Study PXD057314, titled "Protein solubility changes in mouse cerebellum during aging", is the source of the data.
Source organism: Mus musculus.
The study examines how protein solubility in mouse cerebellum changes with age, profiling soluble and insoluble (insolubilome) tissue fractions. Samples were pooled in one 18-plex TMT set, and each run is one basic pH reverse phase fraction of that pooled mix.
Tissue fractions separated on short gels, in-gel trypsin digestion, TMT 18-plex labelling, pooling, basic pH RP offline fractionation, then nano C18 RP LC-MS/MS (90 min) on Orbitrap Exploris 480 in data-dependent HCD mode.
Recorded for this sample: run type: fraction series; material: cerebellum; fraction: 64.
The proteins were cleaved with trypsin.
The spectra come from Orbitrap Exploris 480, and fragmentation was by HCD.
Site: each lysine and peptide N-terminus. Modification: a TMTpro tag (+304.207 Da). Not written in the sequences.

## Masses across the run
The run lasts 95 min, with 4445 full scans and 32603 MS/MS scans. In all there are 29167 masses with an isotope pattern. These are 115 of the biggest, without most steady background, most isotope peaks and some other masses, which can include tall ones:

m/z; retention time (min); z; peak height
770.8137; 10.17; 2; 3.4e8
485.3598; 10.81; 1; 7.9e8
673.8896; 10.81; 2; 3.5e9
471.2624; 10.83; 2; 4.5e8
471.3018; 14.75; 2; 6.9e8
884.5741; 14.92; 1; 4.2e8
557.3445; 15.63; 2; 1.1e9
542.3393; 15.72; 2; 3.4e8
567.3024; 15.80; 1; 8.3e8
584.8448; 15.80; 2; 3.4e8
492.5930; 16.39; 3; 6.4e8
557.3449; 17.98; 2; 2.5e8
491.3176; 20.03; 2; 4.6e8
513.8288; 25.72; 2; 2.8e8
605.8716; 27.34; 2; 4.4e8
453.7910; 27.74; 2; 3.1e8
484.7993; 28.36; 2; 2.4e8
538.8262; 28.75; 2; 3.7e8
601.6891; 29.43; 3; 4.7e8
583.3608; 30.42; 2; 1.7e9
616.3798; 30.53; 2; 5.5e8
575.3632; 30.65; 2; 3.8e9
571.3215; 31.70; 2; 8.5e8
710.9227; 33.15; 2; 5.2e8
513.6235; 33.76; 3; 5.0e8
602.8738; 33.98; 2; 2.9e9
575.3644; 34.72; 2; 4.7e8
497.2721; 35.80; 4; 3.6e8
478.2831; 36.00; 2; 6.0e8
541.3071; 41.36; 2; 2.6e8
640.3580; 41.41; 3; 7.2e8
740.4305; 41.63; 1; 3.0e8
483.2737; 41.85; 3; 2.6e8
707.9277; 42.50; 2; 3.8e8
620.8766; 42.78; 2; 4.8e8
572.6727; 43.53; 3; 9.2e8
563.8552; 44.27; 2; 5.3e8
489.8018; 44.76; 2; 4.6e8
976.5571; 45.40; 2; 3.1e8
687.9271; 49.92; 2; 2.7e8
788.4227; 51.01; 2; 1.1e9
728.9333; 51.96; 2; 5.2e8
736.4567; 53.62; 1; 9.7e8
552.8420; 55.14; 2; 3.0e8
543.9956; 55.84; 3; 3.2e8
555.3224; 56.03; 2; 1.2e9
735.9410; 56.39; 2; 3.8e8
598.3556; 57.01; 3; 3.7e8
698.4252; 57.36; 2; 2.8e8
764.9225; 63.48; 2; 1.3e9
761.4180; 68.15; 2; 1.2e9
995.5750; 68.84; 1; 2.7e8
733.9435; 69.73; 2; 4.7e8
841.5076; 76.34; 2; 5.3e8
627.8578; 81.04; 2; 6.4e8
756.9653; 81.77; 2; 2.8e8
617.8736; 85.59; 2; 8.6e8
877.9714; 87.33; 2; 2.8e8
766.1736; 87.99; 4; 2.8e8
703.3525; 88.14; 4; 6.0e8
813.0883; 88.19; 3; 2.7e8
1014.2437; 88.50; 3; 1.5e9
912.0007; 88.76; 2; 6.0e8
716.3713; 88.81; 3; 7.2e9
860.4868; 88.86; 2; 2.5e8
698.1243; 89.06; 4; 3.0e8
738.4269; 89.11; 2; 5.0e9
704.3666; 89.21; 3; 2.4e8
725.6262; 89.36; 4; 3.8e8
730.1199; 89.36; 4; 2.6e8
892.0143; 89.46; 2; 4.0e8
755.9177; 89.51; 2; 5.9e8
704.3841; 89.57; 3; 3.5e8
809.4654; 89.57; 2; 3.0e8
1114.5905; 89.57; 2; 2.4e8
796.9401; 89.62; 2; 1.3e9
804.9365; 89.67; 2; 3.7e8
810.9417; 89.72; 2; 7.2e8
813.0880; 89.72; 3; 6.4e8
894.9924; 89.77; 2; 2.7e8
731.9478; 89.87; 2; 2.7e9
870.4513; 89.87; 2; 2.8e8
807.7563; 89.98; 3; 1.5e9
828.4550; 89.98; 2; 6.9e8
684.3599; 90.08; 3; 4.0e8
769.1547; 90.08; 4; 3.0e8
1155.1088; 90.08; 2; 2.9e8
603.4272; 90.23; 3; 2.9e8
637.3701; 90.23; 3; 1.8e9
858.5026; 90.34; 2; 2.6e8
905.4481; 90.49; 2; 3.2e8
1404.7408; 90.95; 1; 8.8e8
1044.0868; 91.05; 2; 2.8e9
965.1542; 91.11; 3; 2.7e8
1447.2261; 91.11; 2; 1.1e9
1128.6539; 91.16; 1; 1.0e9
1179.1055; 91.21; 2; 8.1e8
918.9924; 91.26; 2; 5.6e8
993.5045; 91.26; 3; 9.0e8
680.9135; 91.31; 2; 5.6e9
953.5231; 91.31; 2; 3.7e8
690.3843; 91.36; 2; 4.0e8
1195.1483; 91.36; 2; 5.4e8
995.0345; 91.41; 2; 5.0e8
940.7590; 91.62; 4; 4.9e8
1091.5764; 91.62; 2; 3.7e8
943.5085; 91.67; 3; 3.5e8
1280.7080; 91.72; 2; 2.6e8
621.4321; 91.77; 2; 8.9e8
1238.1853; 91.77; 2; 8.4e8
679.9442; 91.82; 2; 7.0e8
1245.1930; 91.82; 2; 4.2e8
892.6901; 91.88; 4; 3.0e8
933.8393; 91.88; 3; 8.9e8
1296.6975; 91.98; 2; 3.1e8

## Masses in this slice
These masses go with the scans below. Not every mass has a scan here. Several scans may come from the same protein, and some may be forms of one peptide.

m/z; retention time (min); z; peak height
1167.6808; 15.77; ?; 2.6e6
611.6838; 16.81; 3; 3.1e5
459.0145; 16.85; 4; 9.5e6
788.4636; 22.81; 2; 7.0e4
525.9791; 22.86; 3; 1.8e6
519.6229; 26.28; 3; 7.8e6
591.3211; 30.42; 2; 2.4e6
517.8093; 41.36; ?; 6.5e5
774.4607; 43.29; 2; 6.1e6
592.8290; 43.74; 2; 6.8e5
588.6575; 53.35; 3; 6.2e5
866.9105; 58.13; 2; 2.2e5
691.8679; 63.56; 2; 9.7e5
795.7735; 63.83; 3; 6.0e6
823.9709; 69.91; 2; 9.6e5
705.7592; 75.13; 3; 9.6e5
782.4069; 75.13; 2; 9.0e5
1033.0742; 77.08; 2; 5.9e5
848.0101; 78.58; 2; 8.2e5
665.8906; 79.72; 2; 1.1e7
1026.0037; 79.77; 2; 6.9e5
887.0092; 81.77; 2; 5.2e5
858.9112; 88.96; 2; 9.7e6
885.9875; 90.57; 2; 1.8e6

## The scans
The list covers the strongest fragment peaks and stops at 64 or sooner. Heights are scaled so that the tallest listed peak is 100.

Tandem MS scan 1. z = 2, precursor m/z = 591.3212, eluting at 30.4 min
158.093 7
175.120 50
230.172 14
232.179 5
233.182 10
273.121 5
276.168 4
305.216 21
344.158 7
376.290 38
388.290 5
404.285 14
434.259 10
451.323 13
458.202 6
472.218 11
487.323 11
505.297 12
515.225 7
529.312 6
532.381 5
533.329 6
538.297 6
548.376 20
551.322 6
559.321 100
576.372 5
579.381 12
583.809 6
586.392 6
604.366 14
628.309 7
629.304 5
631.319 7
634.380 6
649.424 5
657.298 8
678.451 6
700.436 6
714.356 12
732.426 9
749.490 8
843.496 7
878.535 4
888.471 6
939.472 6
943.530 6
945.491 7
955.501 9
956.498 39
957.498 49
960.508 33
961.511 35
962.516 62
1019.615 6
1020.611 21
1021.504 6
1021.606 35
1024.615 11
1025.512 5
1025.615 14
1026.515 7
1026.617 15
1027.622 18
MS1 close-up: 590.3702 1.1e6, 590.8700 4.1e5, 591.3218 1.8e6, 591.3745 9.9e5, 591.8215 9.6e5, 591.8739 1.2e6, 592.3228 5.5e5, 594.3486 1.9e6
Best match: VM(+15.99)VNQDR (0.90)
Assignments: y1-NH3 (158.093); y1 (175.120); y2-NH3 (273.121); tag ion (305.216); a1 (376.290); b1 (404.285); b2-CH4SO (487.323); y4-NH3 (515.225); b2 (551.322); precursor-CH4SO++ (559.321); b3-CH4SO (586.392); y5 (631.319); b4-CH4SO (700.436); y6-CH4SO (714.356)

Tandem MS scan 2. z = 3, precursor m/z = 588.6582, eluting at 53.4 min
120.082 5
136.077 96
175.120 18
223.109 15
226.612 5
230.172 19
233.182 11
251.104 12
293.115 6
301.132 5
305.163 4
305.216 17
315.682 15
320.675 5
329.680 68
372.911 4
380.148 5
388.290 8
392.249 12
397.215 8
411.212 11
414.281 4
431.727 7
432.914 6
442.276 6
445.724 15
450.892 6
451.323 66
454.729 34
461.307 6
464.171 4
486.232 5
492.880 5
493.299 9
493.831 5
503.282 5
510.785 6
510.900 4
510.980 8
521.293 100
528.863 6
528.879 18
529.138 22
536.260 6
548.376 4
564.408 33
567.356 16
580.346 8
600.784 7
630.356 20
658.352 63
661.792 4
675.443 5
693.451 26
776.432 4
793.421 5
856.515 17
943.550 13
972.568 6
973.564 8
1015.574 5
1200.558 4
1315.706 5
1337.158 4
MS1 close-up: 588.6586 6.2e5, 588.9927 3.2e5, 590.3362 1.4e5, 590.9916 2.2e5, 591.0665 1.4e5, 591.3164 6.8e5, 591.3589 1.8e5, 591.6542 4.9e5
Best match: SEHYSYELK (0.99)
Assignments: imm. Y (136.077); int. YS-CO (223.109); int. YS (251.104); int. YE (293.115); int. HY (301.132); tag ion (305.216); b3-H2O++ (320.675); b3++ (329.680); int. SYE (380.148); b1 (392.249); b4++ (411.212); b5-H2O++ (445.724); y1 (451.323); b5++ (454.729); a2 (493.299); b2-H2O (503.282); b2 (521.293); b6++ (536.260); y2 (564.408); b7++ (600.784); a3 (630.356); b3 (658.352); y3-H2O (675.443); y3 (693.451); y4 (856.515); y5 (943.550); b7 (1200.558)

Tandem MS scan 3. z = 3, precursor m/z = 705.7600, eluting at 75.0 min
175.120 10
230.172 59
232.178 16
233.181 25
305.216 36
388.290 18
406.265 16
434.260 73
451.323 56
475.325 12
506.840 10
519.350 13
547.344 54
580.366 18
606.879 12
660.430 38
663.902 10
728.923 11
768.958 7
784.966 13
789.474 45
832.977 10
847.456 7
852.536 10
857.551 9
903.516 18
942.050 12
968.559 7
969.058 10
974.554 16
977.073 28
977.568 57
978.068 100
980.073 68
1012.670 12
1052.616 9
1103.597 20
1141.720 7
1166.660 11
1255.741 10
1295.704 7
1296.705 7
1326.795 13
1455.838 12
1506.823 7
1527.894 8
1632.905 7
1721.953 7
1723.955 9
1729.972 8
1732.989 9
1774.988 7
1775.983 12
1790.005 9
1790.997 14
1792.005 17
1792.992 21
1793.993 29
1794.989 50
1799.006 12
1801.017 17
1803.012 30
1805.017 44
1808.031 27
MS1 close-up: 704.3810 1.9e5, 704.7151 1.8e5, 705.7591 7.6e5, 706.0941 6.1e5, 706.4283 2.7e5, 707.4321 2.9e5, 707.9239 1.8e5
Best match: EIIENAEKEK (0.99)
Assignments: tag ion (305.216); a1 (406.265); b1 (434.260); y1 (451.323); y3++ (506.840); a2 (519.350); b2 (547.344); y2 (580.366); y5++ (606.879); b3 (660.430); y6++ (663.902); y8++ (784.966); b4 (789.474); b9++ (832.977); b5 (903.516); b6 (974.554); y3 (1012.670); b7 (1103.597); y4 (1141.720); y6 (1326.795); y7 (1455.838)

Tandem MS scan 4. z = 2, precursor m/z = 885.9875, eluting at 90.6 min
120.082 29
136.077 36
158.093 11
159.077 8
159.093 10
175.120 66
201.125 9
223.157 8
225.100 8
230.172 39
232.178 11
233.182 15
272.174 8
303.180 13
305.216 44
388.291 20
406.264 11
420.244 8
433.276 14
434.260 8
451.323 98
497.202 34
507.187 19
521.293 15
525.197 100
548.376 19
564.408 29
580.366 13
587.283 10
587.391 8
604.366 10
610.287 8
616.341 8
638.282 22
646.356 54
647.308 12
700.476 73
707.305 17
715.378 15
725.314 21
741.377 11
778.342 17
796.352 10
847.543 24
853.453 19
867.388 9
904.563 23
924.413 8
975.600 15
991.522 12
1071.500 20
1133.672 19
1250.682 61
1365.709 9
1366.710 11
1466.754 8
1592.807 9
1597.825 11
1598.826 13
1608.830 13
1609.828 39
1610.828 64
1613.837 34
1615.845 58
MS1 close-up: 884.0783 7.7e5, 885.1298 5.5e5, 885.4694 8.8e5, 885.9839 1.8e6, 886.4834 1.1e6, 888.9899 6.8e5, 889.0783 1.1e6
Best match: TDGYSGADISIIVR (0.90)
Assignments: imm. Y (136.077); y1-NH3 (158.093); y1 (175.120); tag ion (305.216); b1 (406.264); b2 (521.293); y5 (587.391); y6 (700.476); b4 (741.377); b8 (1071.500); y12 (1250.682); y13 (1365.709); y13 13C (1366.710)

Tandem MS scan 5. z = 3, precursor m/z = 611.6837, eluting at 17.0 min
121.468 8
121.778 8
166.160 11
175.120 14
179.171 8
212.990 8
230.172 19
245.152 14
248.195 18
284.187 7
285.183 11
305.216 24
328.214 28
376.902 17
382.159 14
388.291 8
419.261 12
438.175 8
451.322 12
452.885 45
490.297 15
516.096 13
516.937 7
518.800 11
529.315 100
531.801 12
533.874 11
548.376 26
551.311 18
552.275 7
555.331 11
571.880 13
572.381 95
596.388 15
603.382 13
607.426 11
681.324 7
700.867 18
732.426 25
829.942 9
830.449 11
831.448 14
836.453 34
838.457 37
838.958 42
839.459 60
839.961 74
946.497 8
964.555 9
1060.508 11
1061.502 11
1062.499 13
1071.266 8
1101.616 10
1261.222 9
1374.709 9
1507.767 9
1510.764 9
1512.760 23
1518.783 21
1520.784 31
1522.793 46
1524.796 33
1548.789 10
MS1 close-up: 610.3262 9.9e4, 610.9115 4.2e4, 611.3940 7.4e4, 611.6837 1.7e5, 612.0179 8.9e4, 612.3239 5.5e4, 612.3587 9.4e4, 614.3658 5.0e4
Best match: NALEHGGQDRK (0.90)
Assignments: tag ion (305.216); b1 (419.261); y1 (451.322); b2 (490.297); y7++ (551.311); b3 (603.382); y2 (607.426); b4 (732.426); y6 (964.555); y7 (1101.616)

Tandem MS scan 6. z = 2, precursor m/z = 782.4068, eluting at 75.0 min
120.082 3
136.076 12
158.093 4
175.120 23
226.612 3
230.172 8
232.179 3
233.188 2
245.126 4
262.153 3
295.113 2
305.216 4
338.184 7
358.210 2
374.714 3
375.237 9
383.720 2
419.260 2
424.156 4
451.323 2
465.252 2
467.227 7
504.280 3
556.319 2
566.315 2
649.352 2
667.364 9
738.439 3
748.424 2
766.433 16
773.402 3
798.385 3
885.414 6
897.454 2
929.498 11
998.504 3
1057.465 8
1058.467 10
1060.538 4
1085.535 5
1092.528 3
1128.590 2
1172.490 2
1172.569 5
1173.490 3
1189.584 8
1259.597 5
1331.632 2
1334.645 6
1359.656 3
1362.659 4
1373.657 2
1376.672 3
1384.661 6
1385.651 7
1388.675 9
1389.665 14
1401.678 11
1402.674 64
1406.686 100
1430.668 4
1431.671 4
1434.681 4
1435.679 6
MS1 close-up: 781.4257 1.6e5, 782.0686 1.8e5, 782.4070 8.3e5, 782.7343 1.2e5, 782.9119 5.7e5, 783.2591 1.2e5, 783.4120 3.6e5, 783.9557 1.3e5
Best match: SSSTVYMELSR (0.99)
Assignments: imm. Y (136.076); y1-NH3 (158.093); y1 (175.120); y2-NH3 (245.126); y2 (262.153); tag ion (305.216); y3-NH3 (358.210); y3 (375.237); int. YME (424.156); y4 (504.280); b3 (566.315); b4-H2O (649.352); b4 (667.364); a5 (738.439); b5-H2O (748.424); b5 (766.433); precursor-H2O++ (773.402); y6 (798.385); y7 (897.454); b6 (929.498); y8 (998.504); b7 (1060.538); y9 (1085.535); y10 (1172.569); b8 (1189.584)

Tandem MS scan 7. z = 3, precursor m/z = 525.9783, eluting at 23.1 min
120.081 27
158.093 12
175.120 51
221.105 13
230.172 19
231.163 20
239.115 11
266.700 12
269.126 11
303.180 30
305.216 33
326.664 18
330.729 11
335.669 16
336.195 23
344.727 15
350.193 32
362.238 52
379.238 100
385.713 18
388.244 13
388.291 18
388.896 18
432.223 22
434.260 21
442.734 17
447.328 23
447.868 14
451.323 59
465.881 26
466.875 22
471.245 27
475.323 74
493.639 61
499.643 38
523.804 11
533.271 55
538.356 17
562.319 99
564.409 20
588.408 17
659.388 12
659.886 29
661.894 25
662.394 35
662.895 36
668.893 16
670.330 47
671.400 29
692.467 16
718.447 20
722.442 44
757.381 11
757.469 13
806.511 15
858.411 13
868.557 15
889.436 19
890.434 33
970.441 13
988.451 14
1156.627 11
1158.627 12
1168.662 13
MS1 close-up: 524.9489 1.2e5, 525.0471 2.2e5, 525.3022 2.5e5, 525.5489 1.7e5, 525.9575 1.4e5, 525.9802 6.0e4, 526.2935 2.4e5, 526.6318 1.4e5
Best match: EQHANGALK (0.99)
Assignments: tag ion (305.216); b3++ (350.193); b4++ (385.713); b1 (434.260); b5++ (442.734); y1 (451.323); b6++ (471.245); b2 (562.319); y2 (564.409); y4 (692.467); y5 (806.511)

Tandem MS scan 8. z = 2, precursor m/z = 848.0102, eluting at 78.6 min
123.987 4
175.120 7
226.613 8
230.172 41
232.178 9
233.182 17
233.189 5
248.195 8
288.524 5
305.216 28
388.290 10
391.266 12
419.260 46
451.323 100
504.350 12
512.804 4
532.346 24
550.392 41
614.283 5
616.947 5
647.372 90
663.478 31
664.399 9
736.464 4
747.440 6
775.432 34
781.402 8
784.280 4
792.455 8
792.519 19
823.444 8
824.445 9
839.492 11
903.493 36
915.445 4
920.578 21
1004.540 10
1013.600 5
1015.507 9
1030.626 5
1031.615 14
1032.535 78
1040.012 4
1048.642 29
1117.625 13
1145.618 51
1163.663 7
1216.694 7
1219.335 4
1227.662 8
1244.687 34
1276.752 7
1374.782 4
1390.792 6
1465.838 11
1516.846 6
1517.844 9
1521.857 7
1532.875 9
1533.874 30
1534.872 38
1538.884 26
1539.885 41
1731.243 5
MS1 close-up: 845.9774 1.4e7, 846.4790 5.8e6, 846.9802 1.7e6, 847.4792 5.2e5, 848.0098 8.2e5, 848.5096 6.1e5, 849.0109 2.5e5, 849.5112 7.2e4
Best match: NLDQQELVK (0.99)
Assignments: tag ion (305.216); a1 (391.266); b1 (419.260); y1 (451.323); a2 (504.350); b2 (532.346); y2 (550.392); b3 (647.372); y3 (663.478); a4 (747.440); b4 (775.432); y4 (792.519); precursor-NH3++ (839.492); b5 (903.493); y5 (920.578); a6 (1004.540); b6-NH3 (1015.507); y6-H2O (1030.626); y6-NH3 (1031.615); b6 (1032.535); y6 (1048.642); a7 (1117.625); b7 (1145.618); y7 (1163.663); a8 (1216.694); b8-NH3 (1227.662); b8 (1244.687); y8 (1276.752)

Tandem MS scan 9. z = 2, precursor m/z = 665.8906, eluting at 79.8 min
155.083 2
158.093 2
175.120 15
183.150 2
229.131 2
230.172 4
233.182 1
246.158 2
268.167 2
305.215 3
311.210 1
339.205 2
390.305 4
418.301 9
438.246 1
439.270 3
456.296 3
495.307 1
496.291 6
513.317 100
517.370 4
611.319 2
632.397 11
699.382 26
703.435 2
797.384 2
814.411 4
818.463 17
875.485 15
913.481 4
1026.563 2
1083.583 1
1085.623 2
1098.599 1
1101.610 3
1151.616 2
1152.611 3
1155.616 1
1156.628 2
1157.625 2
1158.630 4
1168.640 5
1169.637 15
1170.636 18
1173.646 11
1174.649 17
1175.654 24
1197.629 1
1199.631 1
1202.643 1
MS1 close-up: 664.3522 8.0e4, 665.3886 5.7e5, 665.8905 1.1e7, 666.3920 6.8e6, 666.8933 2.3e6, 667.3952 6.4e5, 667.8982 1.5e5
Best match: LVDADGPLAR (0.99)
Assignments: int. GP (155.083); y1-NH3 (158.093); y1 (175.120); y2-NH3 (229.131); y2 (246.158); int. GPL (268.167); tag ion (305.215); int. GPLA (339.205); a1 (390.305); b1 (418.301); y4-NH3 (439.270); y4 (456.296); y5-NH3 (496.291); y5 (513.317); b2 (517.370); y6-NH3 (611.319); b3 (632.397); y7 (699.382); b4 (703.435); y8-NH3 (797.384); y8 (814.411); b5 (818.463); b6 (875.485); y9 (913.481); b8 (1085.623)

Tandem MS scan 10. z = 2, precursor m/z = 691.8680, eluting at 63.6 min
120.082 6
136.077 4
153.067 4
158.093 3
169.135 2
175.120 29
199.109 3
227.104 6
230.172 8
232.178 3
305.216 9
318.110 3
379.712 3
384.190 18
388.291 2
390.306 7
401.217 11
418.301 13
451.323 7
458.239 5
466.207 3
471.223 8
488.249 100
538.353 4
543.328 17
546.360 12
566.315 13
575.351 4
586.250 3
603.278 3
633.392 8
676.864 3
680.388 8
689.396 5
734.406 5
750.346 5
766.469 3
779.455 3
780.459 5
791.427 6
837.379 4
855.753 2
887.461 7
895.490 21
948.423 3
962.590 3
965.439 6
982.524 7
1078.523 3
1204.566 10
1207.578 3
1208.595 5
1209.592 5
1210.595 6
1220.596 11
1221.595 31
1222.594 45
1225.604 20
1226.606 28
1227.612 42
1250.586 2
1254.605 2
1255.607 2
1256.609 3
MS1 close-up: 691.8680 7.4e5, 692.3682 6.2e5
Best match: LQSFDSPER (0.99)
Assignments: imm. F (120.082); y1-NH3 (158.093); y1 (175.120); int. PE-CO (199.109); int. PE (227.104); tag ion (305.216); y3-NH3 (384.190); a1 (390.306); y3 (401.217); b1 (418.301); y4-NH3 (471.223); y4 (488.249); b2 (546.360); y5-NH3 (586.250); y5 (603.278); b3 (633.392); y6 (750.346); b4 (780.459); y7 (837.379); b5 (895.490); y8 (965.439); b6 (982.524)

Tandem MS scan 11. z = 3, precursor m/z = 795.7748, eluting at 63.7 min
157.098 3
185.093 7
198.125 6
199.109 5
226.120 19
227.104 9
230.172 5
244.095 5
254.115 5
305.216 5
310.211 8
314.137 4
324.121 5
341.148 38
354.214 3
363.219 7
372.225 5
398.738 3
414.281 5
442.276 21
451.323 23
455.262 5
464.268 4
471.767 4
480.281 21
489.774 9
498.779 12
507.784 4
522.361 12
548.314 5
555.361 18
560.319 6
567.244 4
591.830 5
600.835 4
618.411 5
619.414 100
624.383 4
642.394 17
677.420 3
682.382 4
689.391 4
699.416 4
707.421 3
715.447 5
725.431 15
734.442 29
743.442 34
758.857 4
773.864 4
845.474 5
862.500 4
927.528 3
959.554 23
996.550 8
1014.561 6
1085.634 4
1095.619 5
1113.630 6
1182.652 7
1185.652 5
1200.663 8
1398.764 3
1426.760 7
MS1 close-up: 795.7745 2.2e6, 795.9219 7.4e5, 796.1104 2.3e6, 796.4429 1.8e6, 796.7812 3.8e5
Best match: HLSTPSSVSPEPQDPAK (0.99)
Assignments: int. PS-CO (157.098); int. PS (185.093); int. PQ-CO (198.125); int. TP (199.109); int. PQ (226.120); int. PE (227.104); int. QD (244.095); tag ion (305.216); y3++ (310.211); int. SPE (314.137); int. PQD (341.148); b4-H2O++ (363.219); b4++ (372.225); a1 (414.281); b1 (442.276); y1 (451.323); b6-H2O++ (455.262); b6++ (464.268); y6-NH3++ (471.767); y6++ (480.281); b7-H2O++ (498.779); b7++ (507.784); y2 (522.361); b8-H2O++ (548.314); b2 (555.361); int. PEPQD (567.244); b9-H2O++ (591.830); b9++ (600.835); y3 (619.414); b3-H2O (624.383); b3 (642.394); a4 (715.447); b4-H2O (725.431); y4 (734.442); b4 (743.442); y5-NH3 (845.474); y5 (862.500); b6 (927.528); y6 (959.554); b7-H2O (996.550); b7 (1014.561); a8 (1085.634); b8-H2O (1095.619); b8 (1113.630); b9-H2O (1182.652); y8 (1185.652); b9 (1200.663); a11 (1398.764); b11 (1426.760)

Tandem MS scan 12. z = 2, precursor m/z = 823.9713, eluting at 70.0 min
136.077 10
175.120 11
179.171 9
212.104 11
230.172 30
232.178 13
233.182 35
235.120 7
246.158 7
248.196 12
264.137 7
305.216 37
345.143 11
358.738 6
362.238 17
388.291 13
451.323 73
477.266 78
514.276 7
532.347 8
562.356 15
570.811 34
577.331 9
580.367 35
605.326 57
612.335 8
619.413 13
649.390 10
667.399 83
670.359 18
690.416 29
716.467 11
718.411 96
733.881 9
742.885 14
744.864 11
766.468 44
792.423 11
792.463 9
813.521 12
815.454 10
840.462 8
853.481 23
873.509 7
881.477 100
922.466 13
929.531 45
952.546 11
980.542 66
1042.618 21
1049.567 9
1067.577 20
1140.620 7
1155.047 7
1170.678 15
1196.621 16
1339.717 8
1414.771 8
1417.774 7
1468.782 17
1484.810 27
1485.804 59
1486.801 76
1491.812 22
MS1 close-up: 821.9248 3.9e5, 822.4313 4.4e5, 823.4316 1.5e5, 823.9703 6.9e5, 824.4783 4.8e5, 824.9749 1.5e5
Best match: GDQLYVSEK (0.99)
Assignments: imm. Y (136.077); tag ion (305.216); b1 (362.238); y1 (451.323); b2 (477.266); y2-H2O (562.356); a3 (577.331); y2 (580.367); b3 (605.326); y3-H2O (649.390); y3 (667.399); a4 (690.416); b4 (718.411); y4 (766.468); precursor-NH3++ (815.454); a5 (853.481); b5 (881.477); y5 (929.531); a6 (952.546); b6 (980.542); y6 (1042.618); b7-H2O (1049.567); b7 (1067.577); y7 (1170.678); b8 (1196.621)

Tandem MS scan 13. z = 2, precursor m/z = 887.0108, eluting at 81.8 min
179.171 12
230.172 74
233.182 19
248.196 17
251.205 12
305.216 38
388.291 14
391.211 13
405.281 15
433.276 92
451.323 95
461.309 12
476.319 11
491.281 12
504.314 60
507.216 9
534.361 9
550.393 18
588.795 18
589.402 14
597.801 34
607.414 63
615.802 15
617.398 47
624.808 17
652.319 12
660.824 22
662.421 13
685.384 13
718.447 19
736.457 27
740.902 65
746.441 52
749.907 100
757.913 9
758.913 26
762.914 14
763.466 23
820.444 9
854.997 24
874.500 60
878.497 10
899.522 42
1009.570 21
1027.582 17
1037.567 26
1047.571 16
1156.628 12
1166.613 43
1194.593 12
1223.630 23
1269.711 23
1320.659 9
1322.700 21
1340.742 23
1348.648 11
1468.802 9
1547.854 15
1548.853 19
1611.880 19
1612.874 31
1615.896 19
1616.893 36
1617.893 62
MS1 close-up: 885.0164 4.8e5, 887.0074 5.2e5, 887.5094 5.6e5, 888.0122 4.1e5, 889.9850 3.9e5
Best match: QALEQYEGVK (0.99)
Assignments: tag ion (305.216); a1 (405.281); b1 (433.276); y1 (451.323); a2 (476.319); b2 (504.314); y2 (550.393); a3 (589.402); y3 (607.414); b3 (617.398); y4-H2O (718.447); y4 (736.457); b4 (746.441); b5 (874.500); precursor-NH3++ (878.497); y5 (899.522); y6-H2O (1009.570); y6 (1027.582); b6 (1037.567); y7 (1156.628); b7 (1166.613); b8 (1223.630); y8 (1269.711); b9 (1322.700); y9 (1340.742)

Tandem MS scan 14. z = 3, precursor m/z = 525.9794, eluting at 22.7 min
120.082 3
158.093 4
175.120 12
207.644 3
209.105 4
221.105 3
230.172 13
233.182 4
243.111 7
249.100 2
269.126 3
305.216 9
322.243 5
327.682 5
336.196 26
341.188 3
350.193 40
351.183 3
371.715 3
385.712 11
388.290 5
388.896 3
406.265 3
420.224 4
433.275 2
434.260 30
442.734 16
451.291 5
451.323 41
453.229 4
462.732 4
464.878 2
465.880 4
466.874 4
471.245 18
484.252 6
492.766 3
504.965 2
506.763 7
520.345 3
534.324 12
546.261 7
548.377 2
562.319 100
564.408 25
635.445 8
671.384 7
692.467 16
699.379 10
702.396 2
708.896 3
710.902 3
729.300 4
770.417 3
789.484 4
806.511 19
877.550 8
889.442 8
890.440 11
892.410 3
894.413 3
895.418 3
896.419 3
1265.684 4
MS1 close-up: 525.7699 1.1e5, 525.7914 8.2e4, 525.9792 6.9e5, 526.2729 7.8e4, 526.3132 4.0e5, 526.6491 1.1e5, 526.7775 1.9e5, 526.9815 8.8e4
The same precursor as scan 7 and at about the same time. Recurring here: scan 7's b3++, b4++, b5++, b6++, y1, y2, y4 and y5.
Best match: EQHANGALK (0.99)
Assignments: int. HA (209.105); int. ANG (243.111); tag ion (305.216); b3-H2O++ (341.188); b3++ (350.193); b4++ (385.712); a1 (406.265); b1 (434.260); b5++ (442.734); y1 (451.323); b6-NH3++ (462.732); b6++ (471.245); b7++ (506.763); a2 (534.324); b2 (562.319); y2 (564.408); y3 (635.445); a3 (671.384); y4 (692.467); b3 (699.379); b4 (770.417); y5-NH3 (789.484); y5 (806.511); y6 (877.550)

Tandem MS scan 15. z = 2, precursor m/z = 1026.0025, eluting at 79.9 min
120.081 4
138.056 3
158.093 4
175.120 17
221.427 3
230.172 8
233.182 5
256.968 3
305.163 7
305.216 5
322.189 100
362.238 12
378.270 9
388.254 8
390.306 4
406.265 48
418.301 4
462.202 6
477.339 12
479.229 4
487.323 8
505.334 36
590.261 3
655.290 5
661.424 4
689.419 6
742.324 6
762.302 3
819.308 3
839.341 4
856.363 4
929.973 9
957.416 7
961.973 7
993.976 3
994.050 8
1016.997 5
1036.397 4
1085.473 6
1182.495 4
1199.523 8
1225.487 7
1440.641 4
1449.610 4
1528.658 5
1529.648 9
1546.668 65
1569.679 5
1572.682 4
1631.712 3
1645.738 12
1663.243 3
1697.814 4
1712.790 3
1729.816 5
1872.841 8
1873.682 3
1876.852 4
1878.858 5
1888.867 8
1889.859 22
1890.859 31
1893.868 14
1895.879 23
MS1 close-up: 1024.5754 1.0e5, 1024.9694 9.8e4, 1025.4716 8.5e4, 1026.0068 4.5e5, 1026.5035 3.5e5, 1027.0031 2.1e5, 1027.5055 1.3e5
Best match: TVPSYNQTNSSMDFR (0.99)
Assignments: imm. F (120.081); y1-NH3 (158.093); y1 (175.120); y2-NH3 (305.163); tag ion (305.216); y2 (322.189); a1 (378.270); b1 (406.265); int. PSYN (462.202); a2 (477.339); b2-H2O (487.323); b2 (505.334); int. PSYNQ (590.261); y5 (655.290); a4 (661.424); b4 (689.419); y6 (742.324); y7-NH3 (839.341); y7 (856.363); y8 (957.416); precursor-H2O++ (1016.997); y9 (1085.473); y10-NH3 (1182.495); y10 (1199.523); y12 (1449.610); y13-H2O (1528.658); y13-NH3 (1529.648); y13 (1546.668); y14 (1645.738); b13-NH3 (1712.790); b13 (1729.816)

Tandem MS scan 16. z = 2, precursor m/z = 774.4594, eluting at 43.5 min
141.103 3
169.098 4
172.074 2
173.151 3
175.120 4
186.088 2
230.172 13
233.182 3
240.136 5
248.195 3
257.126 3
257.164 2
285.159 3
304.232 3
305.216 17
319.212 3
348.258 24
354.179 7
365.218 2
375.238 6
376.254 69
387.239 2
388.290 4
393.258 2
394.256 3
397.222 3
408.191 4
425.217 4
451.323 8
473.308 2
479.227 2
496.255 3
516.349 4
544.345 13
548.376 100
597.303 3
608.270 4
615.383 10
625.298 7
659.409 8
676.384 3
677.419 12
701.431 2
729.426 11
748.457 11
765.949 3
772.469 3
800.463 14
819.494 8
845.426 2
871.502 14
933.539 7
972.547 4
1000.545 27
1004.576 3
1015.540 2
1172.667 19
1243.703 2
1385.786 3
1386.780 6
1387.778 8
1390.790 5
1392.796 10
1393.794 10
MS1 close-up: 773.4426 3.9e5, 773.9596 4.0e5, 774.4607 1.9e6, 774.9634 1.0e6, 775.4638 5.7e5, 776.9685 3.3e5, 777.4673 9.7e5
Best match: APAANAAEPK (0.99)
Assignments: int. PA-CO (141.103); int. PA (169.098); int. AN (186.088); int. PAA (240.136); int. AAN (257.126); tag ion (305.216); a1 (348.258); int. PAAN (354.179); b1 (376.254); int. PAANA (425.217); y1 (451.323); b2 (473.308); int. PAANAA (496.255); a3 (516.349); b3 (544.345); y2 (548.376); b4 (615.383); y3-H2O (659.409); y3 (677.419); a5 (701.431); b5 (729.426); y4 (748.457); precursor-NH3++ (765.949); a6 (772.469); b6 (800.463); y5 (819.494); b7 (871.502); y6 (933.539); a8 (972.547); b8 (1000.545); y7 (1004.576); y9 (1172.667)

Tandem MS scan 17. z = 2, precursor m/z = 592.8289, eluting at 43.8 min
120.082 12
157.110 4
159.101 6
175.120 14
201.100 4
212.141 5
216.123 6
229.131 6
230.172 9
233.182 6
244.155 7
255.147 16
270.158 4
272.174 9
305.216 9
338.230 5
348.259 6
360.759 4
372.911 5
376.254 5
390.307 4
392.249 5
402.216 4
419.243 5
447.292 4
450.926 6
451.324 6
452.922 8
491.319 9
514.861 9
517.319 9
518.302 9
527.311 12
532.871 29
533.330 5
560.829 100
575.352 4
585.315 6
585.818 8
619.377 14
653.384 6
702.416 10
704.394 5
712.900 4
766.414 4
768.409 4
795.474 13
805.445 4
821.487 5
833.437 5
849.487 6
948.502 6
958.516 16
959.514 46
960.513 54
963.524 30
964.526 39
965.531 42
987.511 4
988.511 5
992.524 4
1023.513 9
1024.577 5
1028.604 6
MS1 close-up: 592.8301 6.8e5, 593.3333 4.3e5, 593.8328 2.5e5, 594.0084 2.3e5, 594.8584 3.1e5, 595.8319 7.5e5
Best match: SVQM(+15.99)FPR (0.90)
Assignments: imm. F (120.082); y1-H2O (157.110); y1 (175.120); y2-NH3 (255.147); y2 (272.174); tag ion (305.216); b1 (392.249); y3-NH3 (402.216); y3 (419.243); b2 (491.319); precursor-CH4SO++ (560.829); b3 (619.377); b4-CH4SO (702.416); b4 (766.414); b5-CH4SO (849.487); b6-H2O (992.524)

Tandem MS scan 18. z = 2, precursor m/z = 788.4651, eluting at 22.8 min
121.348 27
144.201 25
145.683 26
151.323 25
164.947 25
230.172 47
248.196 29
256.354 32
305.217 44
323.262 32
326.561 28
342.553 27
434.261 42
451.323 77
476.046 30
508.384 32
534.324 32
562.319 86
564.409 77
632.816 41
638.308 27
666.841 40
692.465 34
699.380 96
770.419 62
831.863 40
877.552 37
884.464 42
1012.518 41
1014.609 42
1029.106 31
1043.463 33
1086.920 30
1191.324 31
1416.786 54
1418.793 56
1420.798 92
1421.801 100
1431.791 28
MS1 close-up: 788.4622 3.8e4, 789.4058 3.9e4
The same neutral mass as scan 14, in a different charge state and at about the same time. Recurring here: scan 14's b1, b2, b3, b4, y1, y2, y4 and y6.
Best match: EQHANGALK (0.99)
Assignments: tag ion (305.217); b1 (434.261); y1 (451.323); a2 (534.324); b2 (562.319); y2 (564.409); y4 (692.465); b3 (699.380); b4 (770.419); y6 (877.552); b5 (884.464); b7 (1012.518); y7 (1014.609)

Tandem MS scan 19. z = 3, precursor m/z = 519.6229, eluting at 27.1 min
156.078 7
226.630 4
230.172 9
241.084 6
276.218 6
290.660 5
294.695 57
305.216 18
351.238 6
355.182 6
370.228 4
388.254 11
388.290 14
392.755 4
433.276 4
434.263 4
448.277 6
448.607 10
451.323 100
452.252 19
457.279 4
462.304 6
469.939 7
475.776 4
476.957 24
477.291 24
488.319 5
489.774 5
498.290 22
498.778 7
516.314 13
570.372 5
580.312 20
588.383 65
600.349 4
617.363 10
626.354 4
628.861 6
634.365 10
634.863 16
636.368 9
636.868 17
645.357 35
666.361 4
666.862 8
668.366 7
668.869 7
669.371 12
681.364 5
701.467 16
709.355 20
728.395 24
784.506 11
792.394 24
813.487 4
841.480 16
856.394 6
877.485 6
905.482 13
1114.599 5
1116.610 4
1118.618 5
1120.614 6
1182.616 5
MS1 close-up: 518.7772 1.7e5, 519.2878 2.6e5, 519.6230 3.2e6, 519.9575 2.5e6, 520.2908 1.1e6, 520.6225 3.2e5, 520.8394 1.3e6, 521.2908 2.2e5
Best match: M(+15.99)QEM(+15.99)LHK (0.99)
Assignments: y2++ (294.695); tag ion (305.216); y3++ (351.238); y1 (451.323); b1 (452.252); precursor-CH4SO+++ (498.290); b2-CH4SO (516.314); y2-H2O (570.372); b2 (580.312); y2 (588.383); b3-CH4SO (645.357); a3 (681.364); y3 (701.467); b3 (709.355); y4-CH4SO (784.506); b4-CH4SO (792.394); b4 (856.394); b5-CH4SO (905.482)

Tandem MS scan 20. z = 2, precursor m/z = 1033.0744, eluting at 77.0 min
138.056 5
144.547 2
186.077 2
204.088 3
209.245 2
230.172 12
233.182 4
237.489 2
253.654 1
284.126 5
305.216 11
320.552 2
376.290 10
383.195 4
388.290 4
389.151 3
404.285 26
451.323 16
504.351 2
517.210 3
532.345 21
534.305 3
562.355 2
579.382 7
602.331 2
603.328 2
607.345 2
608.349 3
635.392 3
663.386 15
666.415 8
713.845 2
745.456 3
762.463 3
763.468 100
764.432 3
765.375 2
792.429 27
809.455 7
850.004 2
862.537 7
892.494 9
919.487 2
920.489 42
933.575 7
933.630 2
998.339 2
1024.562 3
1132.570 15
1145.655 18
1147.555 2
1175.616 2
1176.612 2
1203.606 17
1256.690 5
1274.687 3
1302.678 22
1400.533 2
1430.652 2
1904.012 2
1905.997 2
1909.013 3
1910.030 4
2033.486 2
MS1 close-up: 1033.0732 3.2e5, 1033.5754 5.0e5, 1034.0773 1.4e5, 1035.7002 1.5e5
Best match: VQMEQPDAVPSQK (0.99)
Assignments: int. PDA (284.126); tag ion (305.216); a1 (376.290); int. PDAV (383.195); int. QME (389.151); b1 (404.285); y1 (451.323); a2 (504.351); int. QMEQ (517.210); b2 (532.345); y2-NH3 (562.355); y2 (579.382); a3 (635.392); b3 (663.386); y3 (666.415); y4-H2O (745.456); y4 (763.468); a4 (764.432); b4 (792.429); y5 (862.537); a5 (892.494); b5 (920.489); y6 (933.575); precursor-NH3++ (1024.562); b7 (1132.570); y8 (1145.655); a8 (1175.616); a8 13C (1176.612); b8 (1203.606); y9-NH3 (1256.690); a9 (1274.687); b9 (1302.678)

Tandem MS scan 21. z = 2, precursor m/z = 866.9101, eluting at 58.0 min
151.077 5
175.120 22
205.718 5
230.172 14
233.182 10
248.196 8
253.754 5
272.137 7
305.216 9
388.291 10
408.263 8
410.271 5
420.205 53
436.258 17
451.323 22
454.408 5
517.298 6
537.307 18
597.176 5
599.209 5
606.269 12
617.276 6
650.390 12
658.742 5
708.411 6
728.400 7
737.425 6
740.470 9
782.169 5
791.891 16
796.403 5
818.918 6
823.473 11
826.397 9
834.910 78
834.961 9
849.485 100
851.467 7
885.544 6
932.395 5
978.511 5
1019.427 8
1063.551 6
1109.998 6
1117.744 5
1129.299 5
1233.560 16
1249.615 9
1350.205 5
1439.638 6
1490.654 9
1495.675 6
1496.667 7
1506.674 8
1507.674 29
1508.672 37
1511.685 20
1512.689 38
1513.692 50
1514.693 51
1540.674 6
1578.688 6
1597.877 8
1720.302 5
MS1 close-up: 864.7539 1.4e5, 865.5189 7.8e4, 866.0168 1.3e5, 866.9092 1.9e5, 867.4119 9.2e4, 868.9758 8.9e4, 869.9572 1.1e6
Best match: MTISNM(+15.99)EADMNR (0.99)
Assignments: y1 (175.120); y2-NH3 (272.137); tag ion (305.216); a1 (408.263); y3 (420.205); b1 (436.258); b2 (537.307); y5 (606.269); b3 (650.390); b4 (737.425); a5 (823.473); precursor-CH4SO++ (834.910); b5 (851.467); y8-CH4SO (932.395); y9-CH4SO (1019.427); b7-CH4SO (1063.551); y11-CH4SO (1233.560); b9-CH4SO (1249.615); b11-H2O (1540.674)

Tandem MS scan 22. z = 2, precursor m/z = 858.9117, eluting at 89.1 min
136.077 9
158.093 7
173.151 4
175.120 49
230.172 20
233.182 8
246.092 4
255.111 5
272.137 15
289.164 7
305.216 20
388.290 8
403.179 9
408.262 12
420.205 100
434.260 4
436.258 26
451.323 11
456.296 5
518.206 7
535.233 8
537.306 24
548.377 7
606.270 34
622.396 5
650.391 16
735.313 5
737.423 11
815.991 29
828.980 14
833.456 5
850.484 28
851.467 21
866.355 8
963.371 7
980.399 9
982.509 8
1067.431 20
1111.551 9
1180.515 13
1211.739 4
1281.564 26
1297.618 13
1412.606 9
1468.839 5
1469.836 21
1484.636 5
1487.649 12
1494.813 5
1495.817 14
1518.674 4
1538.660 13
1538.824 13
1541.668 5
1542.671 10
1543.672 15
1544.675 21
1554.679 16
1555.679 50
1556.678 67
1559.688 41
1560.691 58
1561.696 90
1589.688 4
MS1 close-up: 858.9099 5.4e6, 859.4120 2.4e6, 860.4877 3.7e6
Against scan 21, this peptide measures about 16.00 Da lighter. Recurring here: scan 21's b1, b2, b3, b4, b5, y1, y3 and y5.
Best match: MTISNMEADMNR (0.99)
Assignments: y1-NH3 (158.093); y1 (175.120); int. NM (246.092); y2-NH3 (272.137); y2 (289.164); tag ion (305.216); y3-NH3 (403.179); a1 (408.262); y3 (420.205); b1 (436.258); y4-NH3 (518.206); y4 (535.233); b2 (537.306); y5 (606.270); a3 (622.396); b3 (650.391); y6 (735.313); b4 (737.423); b5-H2O (833.456); b5 (851.467); y7 (866.355); y8-NH3 (963.371); y8 (980.399); b6 (982.509); y9 (1067.431); b7 (1111.551); y10 (1180.515); y11 (1281.564); b9 (1297.618)

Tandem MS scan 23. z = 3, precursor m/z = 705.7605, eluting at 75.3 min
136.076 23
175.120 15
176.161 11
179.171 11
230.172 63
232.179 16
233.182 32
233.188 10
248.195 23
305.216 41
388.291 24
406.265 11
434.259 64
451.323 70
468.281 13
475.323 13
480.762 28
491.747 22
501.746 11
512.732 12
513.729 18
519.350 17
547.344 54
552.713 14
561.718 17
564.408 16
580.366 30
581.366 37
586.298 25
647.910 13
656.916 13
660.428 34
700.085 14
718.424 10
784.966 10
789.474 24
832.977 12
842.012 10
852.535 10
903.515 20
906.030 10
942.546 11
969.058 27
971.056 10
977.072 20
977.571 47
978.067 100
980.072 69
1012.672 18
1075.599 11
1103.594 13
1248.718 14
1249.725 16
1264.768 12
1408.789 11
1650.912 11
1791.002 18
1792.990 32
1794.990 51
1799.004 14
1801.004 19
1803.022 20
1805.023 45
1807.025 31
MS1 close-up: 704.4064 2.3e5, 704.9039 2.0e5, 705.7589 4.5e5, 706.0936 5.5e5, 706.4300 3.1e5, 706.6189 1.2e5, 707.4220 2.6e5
Same precursor as scan 3 and at about the same time. The peaks in common include that scan's b4, b5, b7, b9++, y1, y2, y3 and y8++.
Best match: EIIENAEKEK (0.99)
Assignments: tag ion (305.216); a1 (406.265); b1 (434.259); y1 (451.323); a2 (519.350); b2 (547.344); y2 (580.366); b3 (660.428); precursor-NH3+++ (700.085); y8++ (784.966); b4 (789.474); b9++ (832.977); b5 (903.515); y3 (1012.672); a7 (1075.599); b7 (1103.594)

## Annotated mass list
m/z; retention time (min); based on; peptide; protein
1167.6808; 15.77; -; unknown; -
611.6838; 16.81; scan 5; NALEHGGQDRK; Ppp6r2
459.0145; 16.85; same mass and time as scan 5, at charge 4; NALEHGGQDRK; Ppp6r2
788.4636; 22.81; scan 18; EQHANGALK; Arhgef12
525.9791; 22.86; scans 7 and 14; EQHANGALK; Arhgef12
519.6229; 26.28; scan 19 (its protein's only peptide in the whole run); M(+15.99)QEM(+15.99)LHK; Septin4 (rests on one peptide)
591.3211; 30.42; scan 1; VM(+15.99)VNQDR; Kif21a
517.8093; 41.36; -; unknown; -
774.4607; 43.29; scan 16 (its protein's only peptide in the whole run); APAANAAEPK; Inpp5f (rests on one peptide)
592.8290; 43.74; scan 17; SVQM(+15.99)FPR; Hexb
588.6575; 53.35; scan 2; SEHYSYELK; Hexb
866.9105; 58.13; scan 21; MTISNM(+15.99)EADMNR; Kif21a
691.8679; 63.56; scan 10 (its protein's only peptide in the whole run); LQSFDSPER; Rbm6 (rests on one peptide)
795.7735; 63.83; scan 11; HLSTPSSVSPEPQDPAK; Arhgef12
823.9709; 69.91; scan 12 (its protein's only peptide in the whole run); GDQLYVSEK; Plekho1 (rests on one peptide)
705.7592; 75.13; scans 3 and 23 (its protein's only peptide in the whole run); EIIENAEKEK; Panx2 (rests on one peptide)
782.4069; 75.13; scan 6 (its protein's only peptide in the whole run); SSSTVYMELSR; Ighv1-62-2 (rests on one peptide)
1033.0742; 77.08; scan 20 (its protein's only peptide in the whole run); VQMEQPDAVPSQK; Ttc21b (rests on one peptide)
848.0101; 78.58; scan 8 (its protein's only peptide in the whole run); NLDQQELVK; Rnf166 (rests on one peptide)
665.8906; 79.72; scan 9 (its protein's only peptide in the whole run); LVDADGPLAR; Adam10 (rests on one peptide)
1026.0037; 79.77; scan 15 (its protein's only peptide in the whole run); TVPSYNQTNSSMDFR; Magi3 (rests on one peptide)
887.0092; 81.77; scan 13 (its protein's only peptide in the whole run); QALEQYEGVK; Swap70 (rests on one peptide)
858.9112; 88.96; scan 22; MTISNMEADMNR; Kif21a
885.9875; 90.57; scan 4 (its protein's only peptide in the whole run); TDGYSGADISIIVR; Vps4b (rests on one peptide)

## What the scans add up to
- Scans 1, 21 and 22: 2 peptides of Kinesin-like protein KIF21A (Kif21a, Q9QXL2). These scans cover residues 375-381 and 940-951 of its 1672 residues.
- Scans 2 and 17: 2 peptides of Beta-hexosaminidase subunit beta (Hexb, P20060). These scans cover residues 41-47 and 405-413 of its 536 residues.
- Scans 7, 11, 14 and 18: 2 peptides of Rho guanine nucleotide exchange factor 12 (Arhgef12, Q8R4H2). These scans cover residues 629-645 and 1218-1226 of its 1543 residues.